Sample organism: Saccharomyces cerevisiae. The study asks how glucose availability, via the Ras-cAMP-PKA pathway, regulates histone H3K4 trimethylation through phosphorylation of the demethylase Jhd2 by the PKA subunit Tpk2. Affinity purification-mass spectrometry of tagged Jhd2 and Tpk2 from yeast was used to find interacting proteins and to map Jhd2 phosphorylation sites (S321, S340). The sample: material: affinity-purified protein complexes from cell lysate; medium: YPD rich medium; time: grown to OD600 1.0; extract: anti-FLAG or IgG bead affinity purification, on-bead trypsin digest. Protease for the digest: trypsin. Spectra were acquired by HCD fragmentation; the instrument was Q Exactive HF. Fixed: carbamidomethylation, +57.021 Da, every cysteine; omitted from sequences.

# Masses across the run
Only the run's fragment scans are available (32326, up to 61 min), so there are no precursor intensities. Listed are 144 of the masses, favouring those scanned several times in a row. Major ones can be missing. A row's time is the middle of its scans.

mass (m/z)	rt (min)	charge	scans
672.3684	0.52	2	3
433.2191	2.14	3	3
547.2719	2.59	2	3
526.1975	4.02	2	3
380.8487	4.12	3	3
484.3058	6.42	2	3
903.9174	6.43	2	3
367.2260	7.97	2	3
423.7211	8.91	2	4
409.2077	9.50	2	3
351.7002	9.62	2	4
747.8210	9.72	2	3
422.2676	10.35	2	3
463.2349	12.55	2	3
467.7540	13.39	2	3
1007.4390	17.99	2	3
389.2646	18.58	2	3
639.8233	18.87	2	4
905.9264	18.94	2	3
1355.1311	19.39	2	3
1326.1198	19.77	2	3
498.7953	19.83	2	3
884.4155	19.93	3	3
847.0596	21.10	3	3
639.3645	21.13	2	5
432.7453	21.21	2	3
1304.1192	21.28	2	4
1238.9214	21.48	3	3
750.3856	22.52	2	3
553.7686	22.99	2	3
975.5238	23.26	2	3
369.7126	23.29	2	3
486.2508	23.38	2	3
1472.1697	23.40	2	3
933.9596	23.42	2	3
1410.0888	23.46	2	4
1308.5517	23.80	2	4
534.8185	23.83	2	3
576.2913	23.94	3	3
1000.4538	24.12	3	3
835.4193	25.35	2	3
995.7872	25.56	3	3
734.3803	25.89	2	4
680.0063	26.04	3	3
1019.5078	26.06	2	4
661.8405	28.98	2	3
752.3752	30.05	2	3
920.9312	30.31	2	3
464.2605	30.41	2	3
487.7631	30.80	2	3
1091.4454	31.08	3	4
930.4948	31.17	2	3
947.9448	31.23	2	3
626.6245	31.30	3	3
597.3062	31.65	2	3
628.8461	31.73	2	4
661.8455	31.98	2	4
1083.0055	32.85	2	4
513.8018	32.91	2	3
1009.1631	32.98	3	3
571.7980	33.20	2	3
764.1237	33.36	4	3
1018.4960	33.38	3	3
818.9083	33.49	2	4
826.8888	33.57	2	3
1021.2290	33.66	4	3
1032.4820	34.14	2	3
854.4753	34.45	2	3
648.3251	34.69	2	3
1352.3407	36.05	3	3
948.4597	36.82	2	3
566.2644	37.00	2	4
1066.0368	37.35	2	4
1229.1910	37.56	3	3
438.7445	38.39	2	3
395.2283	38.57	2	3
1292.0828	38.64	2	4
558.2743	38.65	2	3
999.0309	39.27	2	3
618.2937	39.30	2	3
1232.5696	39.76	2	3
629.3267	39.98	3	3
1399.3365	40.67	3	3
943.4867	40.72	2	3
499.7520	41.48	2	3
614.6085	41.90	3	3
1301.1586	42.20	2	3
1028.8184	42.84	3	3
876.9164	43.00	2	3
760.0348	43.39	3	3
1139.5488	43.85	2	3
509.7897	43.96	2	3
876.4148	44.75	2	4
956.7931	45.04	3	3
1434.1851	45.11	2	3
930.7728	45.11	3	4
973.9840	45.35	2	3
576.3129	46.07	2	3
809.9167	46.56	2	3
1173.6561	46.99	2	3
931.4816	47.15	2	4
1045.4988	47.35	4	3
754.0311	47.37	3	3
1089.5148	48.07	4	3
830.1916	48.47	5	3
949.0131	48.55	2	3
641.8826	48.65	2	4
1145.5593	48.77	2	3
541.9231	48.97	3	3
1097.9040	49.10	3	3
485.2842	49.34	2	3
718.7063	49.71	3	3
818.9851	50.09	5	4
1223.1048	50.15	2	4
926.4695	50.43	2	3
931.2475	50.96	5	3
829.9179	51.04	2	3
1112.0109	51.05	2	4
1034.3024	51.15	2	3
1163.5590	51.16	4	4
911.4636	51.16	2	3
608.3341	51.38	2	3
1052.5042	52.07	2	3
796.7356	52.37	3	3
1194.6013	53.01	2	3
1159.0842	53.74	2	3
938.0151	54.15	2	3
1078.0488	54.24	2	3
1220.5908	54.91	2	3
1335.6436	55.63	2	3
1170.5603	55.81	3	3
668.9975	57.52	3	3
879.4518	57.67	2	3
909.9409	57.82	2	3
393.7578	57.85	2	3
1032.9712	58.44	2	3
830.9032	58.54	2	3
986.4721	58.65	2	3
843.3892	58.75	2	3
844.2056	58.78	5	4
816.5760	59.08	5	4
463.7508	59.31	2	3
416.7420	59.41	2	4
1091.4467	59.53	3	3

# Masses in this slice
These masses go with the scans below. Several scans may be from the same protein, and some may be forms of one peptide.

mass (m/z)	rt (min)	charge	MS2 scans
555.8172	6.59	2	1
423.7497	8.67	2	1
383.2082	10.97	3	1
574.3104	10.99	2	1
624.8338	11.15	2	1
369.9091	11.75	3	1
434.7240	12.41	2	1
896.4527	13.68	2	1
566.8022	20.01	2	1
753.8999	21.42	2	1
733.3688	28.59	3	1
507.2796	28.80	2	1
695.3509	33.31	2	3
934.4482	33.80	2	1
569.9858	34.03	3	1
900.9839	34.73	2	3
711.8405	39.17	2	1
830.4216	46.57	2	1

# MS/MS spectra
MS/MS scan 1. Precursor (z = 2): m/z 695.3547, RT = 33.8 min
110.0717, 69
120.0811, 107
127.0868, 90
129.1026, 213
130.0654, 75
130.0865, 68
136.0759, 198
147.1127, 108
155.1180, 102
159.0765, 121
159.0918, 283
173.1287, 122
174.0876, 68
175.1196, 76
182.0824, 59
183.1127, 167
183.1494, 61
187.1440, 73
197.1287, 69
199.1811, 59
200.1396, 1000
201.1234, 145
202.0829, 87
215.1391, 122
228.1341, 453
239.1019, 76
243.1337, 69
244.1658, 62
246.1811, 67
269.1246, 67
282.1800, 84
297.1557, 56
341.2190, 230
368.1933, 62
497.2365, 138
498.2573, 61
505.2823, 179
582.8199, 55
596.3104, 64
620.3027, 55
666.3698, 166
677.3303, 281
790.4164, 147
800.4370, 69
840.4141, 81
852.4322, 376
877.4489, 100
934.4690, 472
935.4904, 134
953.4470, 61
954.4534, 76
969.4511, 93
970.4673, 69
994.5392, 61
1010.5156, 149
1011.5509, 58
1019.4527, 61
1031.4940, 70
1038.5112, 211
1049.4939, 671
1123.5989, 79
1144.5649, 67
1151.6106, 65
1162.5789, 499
Candidate: NLLDGSLGDCVVK
Posterior probability: 99%
Lower-ranked matches: none in contention
Source protein: Coatomer subunit alpha (COP1, P53622)
Matched peaks: y1 147.1127; y2 246.1811; y4 505.2823; y5 620.3027; y6 677.3303; y7 790.4164; y8 877.4489; y9 934.4690; y10 1049.4939; y11 1162.5789; b2 228.1341; b3 341.2190; y1-H2O 129.1026; y1-NH3 130.0865; y10-H2O 1031.4940; y11-H2O 1144.5649; a2 200.1396; int(SL-CO) 173.1287; int(SL-H2O) 183.1127; int(SL) 201.1234

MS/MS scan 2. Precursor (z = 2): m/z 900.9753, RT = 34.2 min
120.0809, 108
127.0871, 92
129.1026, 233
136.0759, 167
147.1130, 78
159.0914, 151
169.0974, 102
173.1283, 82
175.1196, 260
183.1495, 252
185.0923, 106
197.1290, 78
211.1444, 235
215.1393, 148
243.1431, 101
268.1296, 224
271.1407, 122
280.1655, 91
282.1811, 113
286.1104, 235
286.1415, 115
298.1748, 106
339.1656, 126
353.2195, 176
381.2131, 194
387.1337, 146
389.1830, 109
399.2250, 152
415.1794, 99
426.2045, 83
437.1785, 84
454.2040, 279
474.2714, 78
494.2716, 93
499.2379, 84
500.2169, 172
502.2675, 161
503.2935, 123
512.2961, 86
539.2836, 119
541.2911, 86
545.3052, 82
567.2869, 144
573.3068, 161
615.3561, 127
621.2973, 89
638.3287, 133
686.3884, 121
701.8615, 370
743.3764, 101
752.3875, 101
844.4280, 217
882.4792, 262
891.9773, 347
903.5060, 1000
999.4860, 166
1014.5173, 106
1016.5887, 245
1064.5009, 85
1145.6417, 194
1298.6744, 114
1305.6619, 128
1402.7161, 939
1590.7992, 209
Candidate: IPSTPCELPAQLGYVR
Posterior probability: 90%
Lower-ranked matches: none in contention
Source protein: Coatomer subunit alpha (COP1, P53622)
Matched peaks: y1 175.1196; y4 494.2716; y8 903.5060; y9 1016.5887; y10 1145.6417; y11 1305.6619; y12 1402.7161; y12++ 701.8615; y13++ 752.3875; y14 1590.7992; y15++ 844.4280; b2 211.1444; b3 298.1748; b4 399.2250; y13-H2O++ 743.3764; b3-H2O 280.1655; b4-H2O 381.2131; a2 183.1495; int(PA) 169.0974; int(PS) 185.0923; int(PST-H2O) 268.1296; int(LPA) 282.1811; int(PST) 286.1415; int(PCE) 387.1337; int(PCEL) 500.2169; immonium Y 136.0759

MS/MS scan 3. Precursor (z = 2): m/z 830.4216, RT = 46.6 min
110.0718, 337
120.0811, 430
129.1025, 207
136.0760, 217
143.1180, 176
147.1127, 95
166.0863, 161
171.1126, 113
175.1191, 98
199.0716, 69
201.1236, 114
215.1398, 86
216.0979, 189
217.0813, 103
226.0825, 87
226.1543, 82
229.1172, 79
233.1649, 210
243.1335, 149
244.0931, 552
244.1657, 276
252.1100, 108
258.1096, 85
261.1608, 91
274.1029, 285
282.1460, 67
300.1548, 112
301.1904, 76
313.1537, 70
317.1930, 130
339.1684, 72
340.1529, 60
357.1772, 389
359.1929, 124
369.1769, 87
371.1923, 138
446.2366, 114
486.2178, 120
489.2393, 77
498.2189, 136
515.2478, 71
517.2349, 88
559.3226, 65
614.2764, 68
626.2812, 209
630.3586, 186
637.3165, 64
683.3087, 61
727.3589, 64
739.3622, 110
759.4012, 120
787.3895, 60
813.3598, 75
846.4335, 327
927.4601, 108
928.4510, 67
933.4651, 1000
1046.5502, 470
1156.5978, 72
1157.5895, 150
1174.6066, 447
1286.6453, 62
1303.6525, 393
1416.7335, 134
Candidate: NELEQLSSEALEAAR
Posterior probability: 90%
Lower-ranked matches: none in contention
Source protein: Large ribosomal subunit protein uL16 (RPL10, P41805)
Matched peaks: y1 175.1191; y3 317.1930; y4 446.2366; y5 559.3226; y6 630.3586; y7 759.4012; y8 846.4335; y9 933.4651; y10 1046.5502; y11 1174.6066; y12 1303.6525; y13 1416.7335; b2 244.0931; b3 357.1772; b4 486.2178; b5 614.2764; b6 727.3589; y11-H2O 1156.5978; y11-NH3 1157.5895; b2-H2O 226.0825; b3-H2O 339.1684; b3-NH3 340.1529; a2 216.0979; int(SE-H2O) 199.0716; int(LS) 201.1236; int(EL-CO) 215.1398; int(SE) 217.0813; int(EL) 243.1335; int(EQ) 258.1096; int(LEQ) 371.1923

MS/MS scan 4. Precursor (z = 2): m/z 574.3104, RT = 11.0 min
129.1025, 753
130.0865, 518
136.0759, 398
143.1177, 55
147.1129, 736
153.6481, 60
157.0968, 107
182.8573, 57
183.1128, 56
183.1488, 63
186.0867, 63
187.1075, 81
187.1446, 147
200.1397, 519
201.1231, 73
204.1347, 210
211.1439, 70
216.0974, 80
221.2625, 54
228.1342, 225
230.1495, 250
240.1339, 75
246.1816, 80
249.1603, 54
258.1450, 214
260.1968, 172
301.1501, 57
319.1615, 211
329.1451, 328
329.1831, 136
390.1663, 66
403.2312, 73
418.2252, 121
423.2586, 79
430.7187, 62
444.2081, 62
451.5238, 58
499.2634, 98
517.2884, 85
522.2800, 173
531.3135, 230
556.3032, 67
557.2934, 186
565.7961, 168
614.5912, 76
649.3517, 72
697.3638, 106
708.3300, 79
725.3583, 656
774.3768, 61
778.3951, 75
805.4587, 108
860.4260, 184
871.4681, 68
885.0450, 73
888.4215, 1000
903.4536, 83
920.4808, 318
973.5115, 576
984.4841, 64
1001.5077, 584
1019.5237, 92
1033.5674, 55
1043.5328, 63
Candidate: NLDRPEYLK
Posterior probability: 99%
Lower-ranked matches: none in contention
Source protein: Large ribosomal subunit protein uL16 (RPL10, P41805)
Matched peaks: y1 147.1129; y2 260.1968; y3 423.2586; y5 649.3517; y6 805.4587; y6++ 403.2312; y7 920.4808; y8 1033.5674; y8++ 517.2884; b2 228.1342; b4 499.2634; b6 725.3583; b7 888.4215; b8 1001.5077; y1-H2O 129.1025; y1-NH3 130.0865; y7-NH3 903.4536; b6-NH3 708.3300; b8-NH3 984.4841; a2 200.1397; a6 697.3638; a7 860.4260; a8 973.5115; parent-NH3++ 565.7961; int(PEY) 390.1663; immonium Y 136.0759

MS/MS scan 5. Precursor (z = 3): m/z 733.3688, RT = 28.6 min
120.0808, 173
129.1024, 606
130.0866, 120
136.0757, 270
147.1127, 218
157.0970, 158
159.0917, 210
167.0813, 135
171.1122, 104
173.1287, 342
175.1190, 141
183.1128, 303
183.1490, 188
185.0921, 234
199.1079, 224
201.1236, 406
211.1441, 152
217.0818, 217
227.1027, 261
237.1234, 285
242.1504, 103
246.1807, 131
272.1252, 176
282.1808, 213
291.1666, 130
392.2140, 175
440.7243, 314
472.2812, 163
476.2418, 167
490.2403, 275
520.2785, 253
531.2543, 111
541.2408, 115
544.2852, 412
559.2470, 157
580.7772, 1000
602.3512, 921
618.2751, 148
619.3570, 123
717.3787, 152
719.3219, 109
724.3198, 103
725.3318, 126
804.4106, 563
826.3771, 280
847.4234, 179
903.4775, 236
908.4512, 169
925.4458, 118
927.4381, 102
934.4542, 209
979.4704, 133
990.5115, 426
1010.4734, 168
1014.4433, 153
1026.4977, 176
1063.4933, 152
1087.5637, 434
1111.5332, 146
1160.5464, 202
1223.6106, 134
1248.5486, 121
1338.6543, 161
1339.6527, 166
Candidate: TYKPIYEDTPSVSDPLTGSK
Posterior probability: 99%
Lower-ranked matches: none in contention
Source protein: Coatomer subunit alpha (COP1, P53622)
Matched peaks: y1 147.1127; y3 291.1666; y4 392.2140; y6 602.3512; y7 717.3787; y8 804.4106; y9 903.4775; y10 990.5115; y11 1087.5637; y11++ 544.2852; b9 1111.5332; b19++ 1026.4977; y1-H2O 129.1024; y1-NH3 130.0866; a2 237.1234; int(PIYED) 618.2751; int(PIYEDT) 719.3219; immonium Y 136.0757

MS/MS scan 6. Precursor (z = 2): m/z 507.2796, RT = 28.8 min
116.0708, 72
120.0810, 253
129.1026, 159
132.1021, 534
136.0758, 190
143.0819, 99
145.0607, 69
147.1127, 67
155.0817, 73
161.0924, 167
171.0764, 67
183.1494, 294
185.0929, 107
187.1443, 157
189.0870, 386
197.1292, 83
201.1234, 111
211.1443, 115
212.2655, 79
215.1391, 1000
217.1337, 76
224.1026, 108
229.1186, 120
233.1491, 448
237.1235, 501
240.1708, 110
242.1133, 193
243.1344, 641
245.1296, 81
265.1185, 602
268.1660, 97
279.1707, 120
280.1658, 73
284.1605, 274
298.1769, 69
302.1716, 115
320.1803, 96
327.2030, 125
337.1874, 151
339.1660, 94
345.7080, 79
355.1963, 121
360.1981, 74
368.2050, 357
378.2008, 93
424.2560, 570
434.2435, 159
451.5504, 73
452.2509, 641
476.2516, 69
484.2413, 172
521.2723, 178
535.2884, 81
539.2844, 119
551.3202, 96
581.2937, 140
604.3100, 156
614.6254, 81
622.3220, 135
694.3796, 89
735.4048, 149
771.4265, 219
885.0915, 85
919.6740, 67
Candidate: LEPSGPISTI
Posterior probability: 99%
Lower-ranked matches: none in contention
Matched peaks: y1 132.1021; y2 233.1491; y3 320.1803; y8 771.4265; b2 243.1344; b5 484.2413; b6 581.2937; b7 694.3796; y3-H2O 302.1716; a2 215.1391; int(PSG-H2O) 224.1026; int(PSG) 242.1133; int(GPI) 268.1660; int(PIS-H2O) 280.1658; int(PIS) 298.1769; int(PSGP) 339.1660; int(SGPI) 355.1963; int(PSGPI) 452.2509; int(PSGPIS) 539.2844

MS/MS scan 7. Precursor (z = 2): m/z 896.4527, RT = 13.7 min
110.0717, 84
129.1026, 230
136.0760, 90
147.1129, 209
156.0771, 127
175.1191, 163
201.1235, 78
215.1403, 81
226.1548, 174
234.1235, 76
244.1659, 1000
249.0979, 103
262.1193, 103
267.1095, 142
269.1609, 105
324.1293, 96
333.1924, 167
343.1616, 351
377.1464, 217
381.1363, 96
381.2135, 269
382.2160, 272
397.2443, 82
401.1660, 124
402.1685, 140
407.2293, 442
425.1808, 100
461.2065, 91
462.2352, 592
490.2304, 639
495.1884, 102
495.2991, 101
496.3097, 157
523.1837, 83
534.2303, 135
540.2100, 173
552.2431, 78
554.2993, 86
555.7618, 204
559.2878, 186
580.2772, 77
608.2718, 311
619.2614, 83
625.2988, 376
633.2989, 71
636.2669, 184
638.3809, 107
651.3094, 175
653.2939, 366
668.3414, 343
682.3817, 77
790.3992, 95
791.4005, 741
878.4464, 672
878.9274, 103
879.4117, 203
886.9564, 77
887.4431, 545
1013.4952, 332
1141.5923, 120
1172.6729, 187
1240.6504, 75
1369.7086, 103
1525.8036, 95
Candidate: EHGVEVKPVEEPEWK
Posterior probability: 99%
Lower-ranked matches: none in contention
Source protein: Inositol hexakisphosphate and diphosphoinositol-pentakisphosphate kinase (VIP1, Q06685)
Matched peaks: y1 147.1129; y2 333.1924; y3 462.2352; y4 559.2878; y8 1013.4952; y9 1141.5923; y10 1240.6504; y11 1369.7086; y13 1525.8036; b2 267.1095; b3 324.1293; b5 552.2431; b6 651.3094; y1-H2O 129.1026; b2-H2O 249.0979; b5-H2O 534.2303; b6-H2O 633.2989; parent-H2O++ 887.4431; immonium H 110.0717

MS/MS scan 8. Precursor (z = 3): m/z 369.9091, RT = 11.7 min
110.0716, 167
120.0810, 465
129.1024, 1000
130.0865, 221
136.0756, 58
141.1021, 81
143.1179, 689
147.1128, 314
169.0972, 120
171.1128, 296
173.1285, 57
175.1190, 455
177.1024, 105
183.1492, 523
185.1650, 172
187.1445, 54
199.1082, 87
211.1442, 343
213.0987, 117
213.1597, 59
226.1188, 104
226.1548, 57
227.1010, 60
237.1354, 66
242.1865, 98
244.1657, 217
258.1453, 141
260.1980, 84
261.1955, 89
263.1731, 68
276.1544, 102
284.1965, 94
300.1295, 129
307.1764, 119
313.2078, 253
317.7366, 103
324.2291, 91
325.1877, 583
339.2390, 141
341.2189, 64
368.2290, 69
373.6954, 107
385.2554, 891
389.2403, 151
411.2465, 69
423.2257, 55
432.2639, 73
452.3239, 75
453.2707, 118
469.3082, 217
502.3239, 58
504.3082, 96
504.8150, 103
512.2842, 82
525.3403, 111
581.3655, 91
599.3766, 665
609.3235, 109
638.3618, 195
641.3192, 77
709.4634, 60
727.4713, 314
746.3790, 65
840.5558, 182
Candidate: VAPLKPLIEK
Posterior probability: 99%
Lower-ranked matches: none in contention
Source protein: Aspartate-semialdehyde dehydrogenase (HOM2, P13663)
Matched peaks: y1 147.1128; y2 276.1544; y3 389.2403; y4 502.3239; y5 599.3766; y6 727.4713; y7 840.5558; y8++ 469.3082; y8+++ 313.2078; b2 171.1128; y1-H2O 129.1024; y1-NH3 130.0865; y2-H2O 258.1453; y5-H2O 581.3655; y6-H2O 709.4634; a2 143.1179; int(PLI) 324.2291; int(PLK) 339.2390; int(LKPL) 452.3239; int(PLIE) 453.2707

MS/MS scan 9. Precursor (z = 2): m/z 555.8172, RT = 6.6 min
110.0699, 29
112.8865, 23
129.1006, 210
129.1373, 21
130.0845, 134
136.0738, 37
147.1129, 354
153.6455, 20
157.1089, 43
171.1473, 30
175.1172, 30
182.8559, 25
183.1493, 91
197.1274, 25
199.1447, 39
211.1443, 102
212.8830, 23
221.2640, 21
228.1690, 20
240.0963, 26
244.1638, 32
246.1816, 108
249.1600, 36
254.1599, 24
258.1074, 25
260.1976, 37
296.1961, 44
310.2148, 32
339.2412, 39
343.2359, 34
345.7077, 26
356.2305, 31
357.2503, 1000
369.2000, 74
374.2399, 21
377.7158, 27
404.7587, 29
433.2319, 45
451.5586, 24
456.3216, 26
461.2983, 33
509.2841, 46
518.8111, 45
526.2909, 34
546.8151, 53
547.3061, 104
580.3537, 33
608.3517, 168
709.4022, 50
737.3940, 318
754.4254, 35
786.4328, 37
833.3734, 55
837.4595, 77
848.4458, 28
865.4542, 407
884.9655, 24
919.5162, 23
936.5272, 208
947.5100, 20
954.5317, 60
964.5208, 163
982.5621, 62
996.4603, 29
Candidate: RPAPSVEQVK
Posterior probability: 99%
Lower-ranked matches: none in contention
Source protein: Aspartate-semialdehyde dehydrogenase (HOM2, P13663)
Matched peaks: y1 147.1129; y2 246.1816; y3 374.2399; y7 786.4328; y9 954.5317; b2 254.1599; b5 509.2841; b6 608.3517; b7 737.3940; b7++ 369.2000; b8 865.4542; b8++ 433.2319; b9 964.5208; y1-H2O 129.1006; y1-NH3 130.0845; y2-H2O 228.1690; y3-H2O 356.2305; a6 580.3537; a7 709.4022; a8 837.4595; a9 936.5272; parent-H2O++ 546.8151; parent-NH3++ 547.3061; int(EQ-H2O) 240.0963; int(EQ) 258.1074

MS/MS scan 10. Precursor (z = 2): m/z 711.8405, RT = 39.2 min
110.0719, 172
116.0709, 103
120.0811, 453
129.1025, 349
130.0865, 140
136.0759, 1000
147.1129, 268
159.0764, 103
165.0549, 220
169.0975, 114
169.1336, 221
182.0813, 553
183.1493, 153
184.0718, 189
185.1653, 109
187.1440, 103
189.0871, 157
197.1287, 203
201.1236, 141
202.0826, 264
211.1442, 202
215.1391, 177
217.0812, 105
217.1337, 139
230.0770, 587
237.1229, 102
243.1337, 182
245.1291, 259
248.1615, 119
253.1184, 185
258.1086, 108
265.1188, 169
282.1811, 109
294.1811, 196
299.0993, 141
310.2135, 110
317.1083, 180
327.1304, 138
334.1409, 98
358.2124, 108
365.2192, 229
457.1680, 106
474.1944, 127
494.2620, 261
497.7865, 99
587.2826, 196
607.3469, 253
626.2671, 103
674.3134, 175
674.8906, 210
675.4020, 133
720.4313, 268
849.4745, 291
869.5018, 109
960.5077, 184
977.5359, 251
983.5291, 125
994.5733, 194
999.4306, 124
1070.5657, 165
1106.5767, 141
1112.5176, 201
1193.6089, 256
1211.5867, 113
Candidate: NDSEQELLEAFK
Posterior probability: 99%
Lower-ranked matches: none in contention
Source protein: Calmodulin (CMD1, P06787)
Matched peaks: y1 147.1129; y2 294.1811; y3 365.2192; y4 494.2620; y5 607.3469; y6 720.4313; y7 849.4745; y8 977.5359; y9 1106.5767; y10 1193.6089; b2 230.0770; b3 317.1083; y1-H2O 129.1025; y1-NH3 130.0865; y8-NH3 960.5077; b3-H2O 299.0993; a2 202.0826; immonium F 120.0811

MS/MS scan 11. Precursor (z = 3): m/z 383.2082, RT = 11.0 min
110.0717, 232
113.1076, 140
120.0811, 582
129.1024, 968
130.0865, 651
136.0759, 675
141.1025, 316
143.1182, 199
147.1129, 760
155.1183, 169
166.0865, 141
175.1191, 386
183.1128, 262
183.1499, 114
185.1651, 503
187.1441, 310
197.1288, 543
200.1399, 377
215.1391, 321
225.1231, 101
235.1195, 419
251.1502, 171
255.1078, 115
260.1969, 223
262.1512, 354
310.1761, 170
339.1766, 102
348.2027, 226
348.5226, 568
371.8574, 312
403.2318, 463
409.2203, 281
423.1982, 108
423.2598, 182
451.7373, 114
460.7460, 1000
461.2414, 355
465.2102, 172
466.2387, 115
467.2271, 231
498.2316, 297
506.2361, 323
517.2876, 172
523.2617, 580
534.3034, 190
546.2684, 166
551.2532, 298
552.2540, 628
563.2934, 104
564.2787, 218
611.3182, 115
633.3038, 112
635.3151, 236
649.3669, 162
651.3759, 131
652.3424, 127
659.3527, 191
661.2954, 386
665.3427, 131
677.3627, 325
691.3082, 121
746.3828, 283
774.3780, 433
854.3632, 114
Same neutral mass as scan 4, in a different charge state and at about the same time. Recurring here: scan 4's y1, y2, y3, y6++ and y8++.
Candidate: NLDRPEYLK
Posterior probability: 99%
Lower-ranked matches: none in contention
Source protein: Large ribosomal subunit protein uL16 (RPL10, P41805)
Matched peaks: y1 147.1129; y2 260.1969; y3 423.2598; y6++ 403.2318; y7++ 460.7460; y8++ 517.2876; y1-H2O 129.1024; y1-NH3 130.0865; y7-H2O++ 451.7373; a2 200.1399; int(DRPE) 498.2316; int(RPEY) 546.2684; immonium Y 136.0759

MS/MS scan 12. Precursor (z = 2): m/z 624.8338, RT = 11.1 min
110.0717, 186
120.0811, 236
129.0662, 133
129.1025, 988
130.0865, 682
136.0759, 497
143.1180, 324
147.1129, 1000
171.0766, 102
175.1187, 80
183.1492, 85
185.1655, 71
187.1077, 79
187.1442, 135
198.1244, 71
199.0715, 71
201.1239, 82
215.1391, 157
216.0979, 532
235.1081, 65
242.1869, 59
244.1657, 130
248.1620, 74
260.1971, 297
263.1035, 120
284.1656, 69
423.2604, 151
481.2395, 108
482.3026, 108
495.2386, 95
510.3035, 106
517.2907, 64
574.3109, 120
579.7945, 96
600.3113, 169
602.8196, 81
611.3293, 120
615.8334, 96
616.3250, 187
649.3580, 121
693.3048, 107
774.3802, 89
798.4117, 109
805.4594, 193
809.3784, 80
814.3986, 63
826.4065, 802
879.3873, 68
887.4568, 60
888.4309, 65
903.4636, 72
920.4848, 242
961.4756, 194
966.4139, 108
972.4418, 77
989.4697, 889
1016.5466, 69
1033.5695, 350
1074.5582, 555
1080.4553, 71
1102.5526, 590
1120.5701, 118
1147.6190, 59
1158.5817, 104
Relative to scan 4, this peptide measures about 101.05 Da heavier. Recurring here: that scan's y1, y2, y3, y5, y6, y7, y8 and y8++. Shifted by that mass: that scan's b4 to 600.3113 (b5 here), b6 to 826.4065 (b7 here), b7 to 989.4697 (b8 here), b8 to 1102.5526 (b9 here).
Candidate: TNLDRPEYLK
Posterior probability: 99%
Lower-ranked matches: none in contention
Source protein: Large ribosomal subunit protein uL16 (RPL10, P41805)
Matched peaks: y1 147.1129; y2 260.1971; y3 423.2604; y5 649.3580; y6 805.4594; y7 920.4848; y8 1033.5695; y8++ 517.2907; y9 1147.6190; y9++ 574.3109; b2 216.0979; b5 600.3113; b7 826.4065; b8 989.4697; b8++ 495.2386; b9 1102.5526; y1-H2O 129.1025; y1-NH3 130.0865; y2-H2O 242.1869; y7-NH3 903.4636; y8-NH3 1016.5466; b2-NH3 199.0715; b7-NH3 809.3784; b8-NH3 972.4418; a7 798.4117; a8 961.4756; a9 1074.5582; parent-H2O++ 615.8334; parent-NH3++ 616.3250; immonium Y 136.0759

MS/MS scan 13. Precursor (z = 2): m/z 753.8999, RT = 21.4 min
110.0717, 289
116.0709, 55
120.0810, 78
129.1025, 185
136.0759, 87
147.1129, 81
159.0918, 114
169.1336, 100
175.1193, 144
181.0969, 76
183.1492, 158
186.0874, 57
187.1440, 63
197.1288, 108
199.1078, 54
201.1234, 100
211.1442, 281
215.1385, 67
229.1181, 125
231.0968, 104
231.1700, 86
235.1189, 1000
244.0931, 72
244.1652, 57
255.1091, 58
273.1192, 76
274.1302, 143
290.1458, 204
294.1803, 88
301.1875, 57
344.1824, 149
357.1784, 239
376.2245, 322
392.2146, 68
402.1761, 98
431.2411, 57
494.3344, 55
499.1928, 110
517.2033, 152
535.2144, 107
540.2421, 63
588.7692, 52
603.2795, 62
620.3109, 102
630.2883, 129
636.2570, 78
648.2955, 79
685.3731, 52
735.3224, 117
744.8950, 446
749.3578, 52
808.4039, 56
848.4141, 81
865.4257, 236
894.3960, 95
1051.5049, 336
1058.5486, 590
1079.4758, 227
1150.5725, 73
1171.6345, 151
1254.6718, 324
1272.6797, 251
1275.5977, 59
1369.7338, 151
Candidate: HPTLPLIVSGSDDR
Posterior probability: 99%
Lower-ranked matches: none in contention
Source protein: Coatomer subunit alpha (COP1, P53622)
Matched peaks: y1 175.1193; y2 290.1458; y6 636.2570; y7 735.3224; y8 848.4141; y10 1058.5486; y11 1171.6345; y12 1272.6797; y13 1369.7338; y13++ 685.3731; b2 235.1189; y2-NH3 273.1192; y12-H2O 1254.6718; b4-H2O 431.2411; parent-H2O++ 744.8950; int(PT-H2O) 181.0969; int(LP-CO) 183.1492; int(TL-CO) 187.1440; int(TL-H2O) 197.1288; int(PT) 199.1078; int(LP) 211.1442; int(TL) 215.1385; immonium H 110.0717

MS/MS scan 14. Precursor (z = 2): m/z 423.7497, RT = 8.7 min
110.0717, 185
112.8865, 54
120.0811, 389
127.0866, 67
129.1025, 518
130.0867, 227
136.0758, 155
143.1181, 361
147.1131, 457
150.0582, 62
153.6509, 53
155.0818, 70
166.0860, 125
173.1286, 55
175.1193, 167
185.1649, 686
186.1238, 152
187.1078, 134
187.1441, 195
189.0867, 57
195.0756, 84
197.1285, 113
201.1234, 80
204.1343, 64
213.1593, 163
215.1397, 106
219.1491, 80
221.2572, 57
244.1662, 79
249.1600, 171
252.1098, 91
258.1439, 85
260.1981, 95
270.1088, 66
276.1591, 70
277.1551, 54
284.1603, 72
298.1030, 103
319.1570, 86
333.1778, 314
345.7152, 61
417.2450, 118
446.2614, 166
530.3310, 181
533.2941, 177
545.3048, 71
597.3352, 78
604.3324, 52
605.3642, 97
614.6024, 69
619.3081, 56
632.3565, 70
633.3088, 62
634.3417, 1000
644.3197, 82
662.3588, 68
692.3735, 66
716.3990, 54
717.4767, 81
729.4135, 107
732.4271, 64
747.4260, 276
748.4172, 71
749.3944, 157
Candidate: VLTSIGEK
Posterior probability: 99%
Lower-ranked matches: none in contention
Source protein: Calmodulin (CMD1, P06787)
Matched peaks: y1 147.1131; y2 276.1591; y3 333.1778; y4 446.2614; y5 533.2941; y6 634.3417; y7 747.4260; b2 213.1593; y1-H2O 129.1025; y1-NH3 130.0867; y2-H2O 258.1439; y7-H2O 729.4135; a2 185.1649

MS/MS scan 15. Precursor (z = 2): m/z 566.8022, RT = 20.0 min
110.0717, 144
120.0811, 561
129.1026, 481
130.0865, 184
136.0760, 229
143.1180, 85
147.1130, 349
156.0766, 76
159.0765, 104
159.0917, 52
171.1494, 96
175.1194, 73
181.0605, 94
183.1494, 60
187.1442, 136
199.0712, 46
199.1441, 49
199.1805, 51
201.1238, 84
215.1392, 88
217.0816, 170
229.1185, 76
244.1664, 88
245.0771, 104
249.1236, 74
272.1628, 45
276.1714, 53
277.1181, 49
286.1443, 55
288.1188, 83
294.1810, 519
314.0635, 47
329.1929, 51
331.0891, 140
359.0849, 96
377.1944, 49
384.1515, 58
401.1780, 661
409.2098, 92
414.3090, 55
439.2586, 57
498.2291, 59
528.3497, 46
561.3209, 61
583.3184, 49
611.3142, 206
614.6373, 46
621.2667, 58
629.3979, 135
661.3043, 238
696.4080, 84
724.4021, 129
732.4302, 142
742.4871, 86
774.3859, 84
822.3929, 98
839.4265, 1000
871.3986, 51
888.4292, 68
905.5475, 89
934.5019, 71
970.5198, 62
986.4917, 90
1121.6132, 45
Candidate: REDPLLDFK
Posterior probability: 99%
Lower-ranked matches: none in contention
Source protein: Aspartate-semialdehyde dehydrogenase (HOM2, P13663)
Matched peaks: y1 147.1130; y2 294.1810; y3 409.2098; y6 732.4302; b3 401.1780; b4 498.2291; b5 611.3142; b6 724.4021; b7 839.4265; b8 986.4917; y1-H2O 129.1026; y1-NH3 130.0865; y2-H2O 276.1714; b3-NH3 384.1515; b7-NH3 822.3929; a5 583.3184; a6 696.4080; int(LD-CO) 201.1238; int(ED-CO) 217.0816; int(LD) 229.1185; int(ED) 245.0771; int(DPLL) 439.2586; immonium F 120.0811

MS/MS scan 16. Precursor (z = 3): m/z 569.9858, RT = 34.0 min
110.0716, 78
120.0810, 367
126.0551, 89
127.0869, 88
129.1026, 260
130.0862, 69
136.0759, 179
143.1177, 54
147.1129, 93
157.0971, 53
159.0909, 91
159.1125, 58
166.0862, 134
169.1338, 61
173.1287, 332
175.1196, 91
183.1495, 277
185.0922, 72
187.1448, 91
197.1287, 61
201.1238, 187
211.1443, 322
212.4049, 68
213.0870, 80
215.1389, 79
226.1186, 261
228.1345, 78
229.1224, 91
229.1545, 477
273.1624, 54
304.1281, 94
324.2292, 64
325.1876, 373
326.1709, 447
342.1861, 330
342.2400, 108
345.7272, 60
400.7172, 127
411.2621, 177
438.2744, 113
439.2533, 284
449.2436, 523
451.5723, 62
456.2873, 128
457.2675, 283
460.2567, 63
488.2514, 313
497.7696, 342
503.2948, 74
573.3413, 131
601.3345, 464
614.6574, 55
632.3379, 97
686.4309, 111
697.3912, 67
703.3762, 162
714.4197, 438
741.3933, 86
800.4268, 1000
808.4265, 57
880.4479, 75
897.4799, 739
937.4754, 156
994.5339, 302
Candidate: PQVYILPPPAEQLSR
Posterior probability: 99%
Lower-ranked matches: none in contention
Matched peaks: y1 175.1196; y4 503.2948; y5 632.3379; y6 703.3762; y7 800.4268; y7++ 400.7172; y8 897.4799; y8++ 449.2436; y9 994.5339; y9++ 497.7696; b2 226.1186; b3 325.1876; b4 488.2514; b5 601.3345; b6 714.4197; y8-NH3 880.4479; b6-NH3 697.3912; a4 460.2567; a5 573.3413; int(LS-CO) 173.1287; int(LP-CO) 183.1495; int(LS) 201.1238; int(LP) 211.1443; int(QV) 228.1345; int(ILP) 324.2292; immonium Y 136.0759

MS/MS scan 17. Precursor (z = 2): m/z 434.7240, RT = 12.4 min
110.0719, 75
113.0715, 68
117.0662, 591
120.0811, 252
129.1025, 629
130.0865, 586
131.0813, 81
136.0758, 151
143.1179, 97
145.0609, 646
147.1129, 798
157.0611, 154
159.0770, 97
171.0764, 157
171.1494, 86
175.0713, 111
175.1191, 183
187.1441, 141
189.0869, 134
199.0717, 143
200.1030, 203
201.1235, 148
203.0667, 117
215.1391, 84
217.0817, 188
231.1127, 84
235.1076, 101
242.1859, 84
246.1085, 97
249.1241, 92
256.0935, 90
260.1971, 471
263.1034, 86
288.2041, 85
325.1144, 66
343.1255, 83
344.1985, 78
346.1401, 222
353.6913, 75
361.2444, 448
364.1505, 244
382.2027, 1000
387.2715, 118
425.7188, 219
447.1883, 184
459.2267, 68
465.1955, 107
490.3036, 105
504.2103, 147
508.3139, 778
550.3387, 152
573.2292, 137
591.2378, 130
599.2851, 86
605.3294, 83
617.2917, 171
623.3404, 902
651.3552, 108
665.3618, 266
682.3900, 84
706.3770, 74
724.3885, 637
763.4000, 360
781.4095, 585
Candidate: STGDFLTK
Posterior probability: 55%
Lower-ranked matches: STGDFTLK (prob. 45%)
Two adjacent residues could be the other way round.
Source protein: Vacuolar protein sorting-associated protein 4 (VPS4, P52917), if the peptide is right
Matched peaks for the first candidate: y1 147.1129; y3 361.2444; y4 508.3139; y5 623.3404; y7 781.4095; b2 189.0869; b3 246.1085; y1-H2O 129.1025; y1-NH3 130.0865; y4-H2O 490.3036; y5-H2O 605.3294; y7-H2O 763.4000; y7-H2O++ 382.2027; b2-H2O 171.0764; b4-H2O 343.1255; parent-H2O++ 425.7188; int(TG-CO) 131.0813; int(TG) 159.0770; int(LT-CO) 187.1441; int(LT) 215.1391; int(DF-CO) 235.1076; int(DF) 263.1034; immonium F 120.0811

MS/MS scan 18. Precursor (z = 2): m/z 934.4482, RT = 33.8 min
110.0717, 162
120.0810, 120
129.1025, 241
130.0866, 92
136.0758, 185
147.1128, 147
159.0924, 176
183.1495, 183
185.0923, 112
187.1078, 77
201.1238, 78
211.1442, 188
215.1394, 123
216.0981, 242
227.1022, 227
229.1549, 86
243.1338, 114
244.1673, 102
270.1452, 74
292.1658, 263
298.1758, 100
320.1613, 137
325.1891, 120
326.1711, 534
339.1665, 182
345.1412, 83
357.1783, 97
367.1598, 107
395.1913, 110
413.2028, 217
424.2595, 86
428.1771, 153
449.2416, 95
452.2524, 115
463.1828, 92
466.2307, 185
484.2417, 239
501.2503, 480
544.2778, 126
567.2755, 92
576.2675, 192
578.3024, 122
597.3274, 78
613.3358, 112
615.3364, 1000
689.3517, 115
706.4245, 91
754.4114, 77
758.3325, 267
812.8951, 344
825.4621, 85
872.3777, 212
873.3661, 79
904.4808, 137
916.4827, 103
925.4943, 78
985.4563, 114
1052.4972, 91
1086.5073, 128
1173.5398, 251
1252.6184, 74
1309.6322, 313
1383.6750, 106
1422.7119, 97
Candidate: SQETIGSLNEEIEQYK
Posterior probability: 90%
Lower-ranked matches: none in contention
Source protein: Protein BIM1 (BIM1, P40013)
Matched peaks: y1 147.1128; y4 567.2755; y8 1052.4972; y10 1252.6184; y11 1309.6322; y12 1422.7119; b2 216.0981; b3 345.1412; y1-H2O 129.1025; y1-NH3 130.0866; y2-H2O 292.1658; b4-H2O 428.1771; immonium Y 136.0758

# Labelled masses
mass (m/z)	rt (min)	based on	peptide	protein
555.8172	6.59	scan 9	RPAPSVEQVK	HOM2
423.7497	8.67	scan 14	VLTSIGEK	CMD1
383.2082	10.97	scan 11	NLDRPEYLK	RPL10
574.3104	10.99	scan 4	NLDRPEYLK	RPL10
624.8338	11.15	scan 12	TNLDRPEYLK	RPL10
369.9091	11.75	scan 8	VAPLKPLIEK	HOM2
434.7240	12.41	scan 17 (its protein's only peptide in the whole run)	STGDFLTK (uncertain)	VPS4, if the peptide is right (rests on one peptide)
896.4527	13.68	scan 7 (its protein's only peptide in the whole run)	EHGVEVKPVEEPEWK	VIP1 (rests on one peptide)
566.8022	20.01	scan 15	REDPLLDFK	HOM2
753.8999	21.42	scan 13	HPTLPLIVSGSDDR	COP1
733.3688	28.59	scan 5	TYKPIYEDTPSVSDPLTGSK	COP1
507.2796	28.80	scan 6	LEPSGPISTI	-
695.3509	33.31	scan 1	NLLDGSLGDCVVK	COP1
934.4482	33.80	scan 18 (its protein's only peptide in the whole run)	SQETIGSLNEEIEQYK	BIM1 (rests on one peptide)
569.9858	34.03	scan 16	PQVYILPPPAEQLSR	-
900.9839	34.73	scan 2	IPSTPCELPAQLGYVR	COP1
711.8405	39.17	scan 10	NDSEQELLEAFK	CMD1
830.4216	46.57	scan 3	NELEQLSSEALEAAR	RPL10

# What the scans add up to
- Scans 1, 2, 5 and 13: 4 peptides of Coatomer subunit alpha (COP1, P53622). These scans cover residues 190-202, 218-231, 954-969 and 1153-1172 of its 1201 residues.
- Scans 3, 4, 11 and 12: 3 peptides of Large ribosomal subunit protein uL16 (RPL10, P41805). These scans cover residues 55-69 and 174-183 of its 221 residues.
- Scans 8, 9 and 15: 3 peptides of Aspartate-semialdehyde dehydrogenase (HOM2, P13663). These scans cover residues 162-171, 267-276 and 328-336 of its 365 residues.
- Scans 10 and 14: 2 peptides of Calmodulin (CMD1, P06787). These scans cover residues 80-91 and 109-116 of its 147 residues.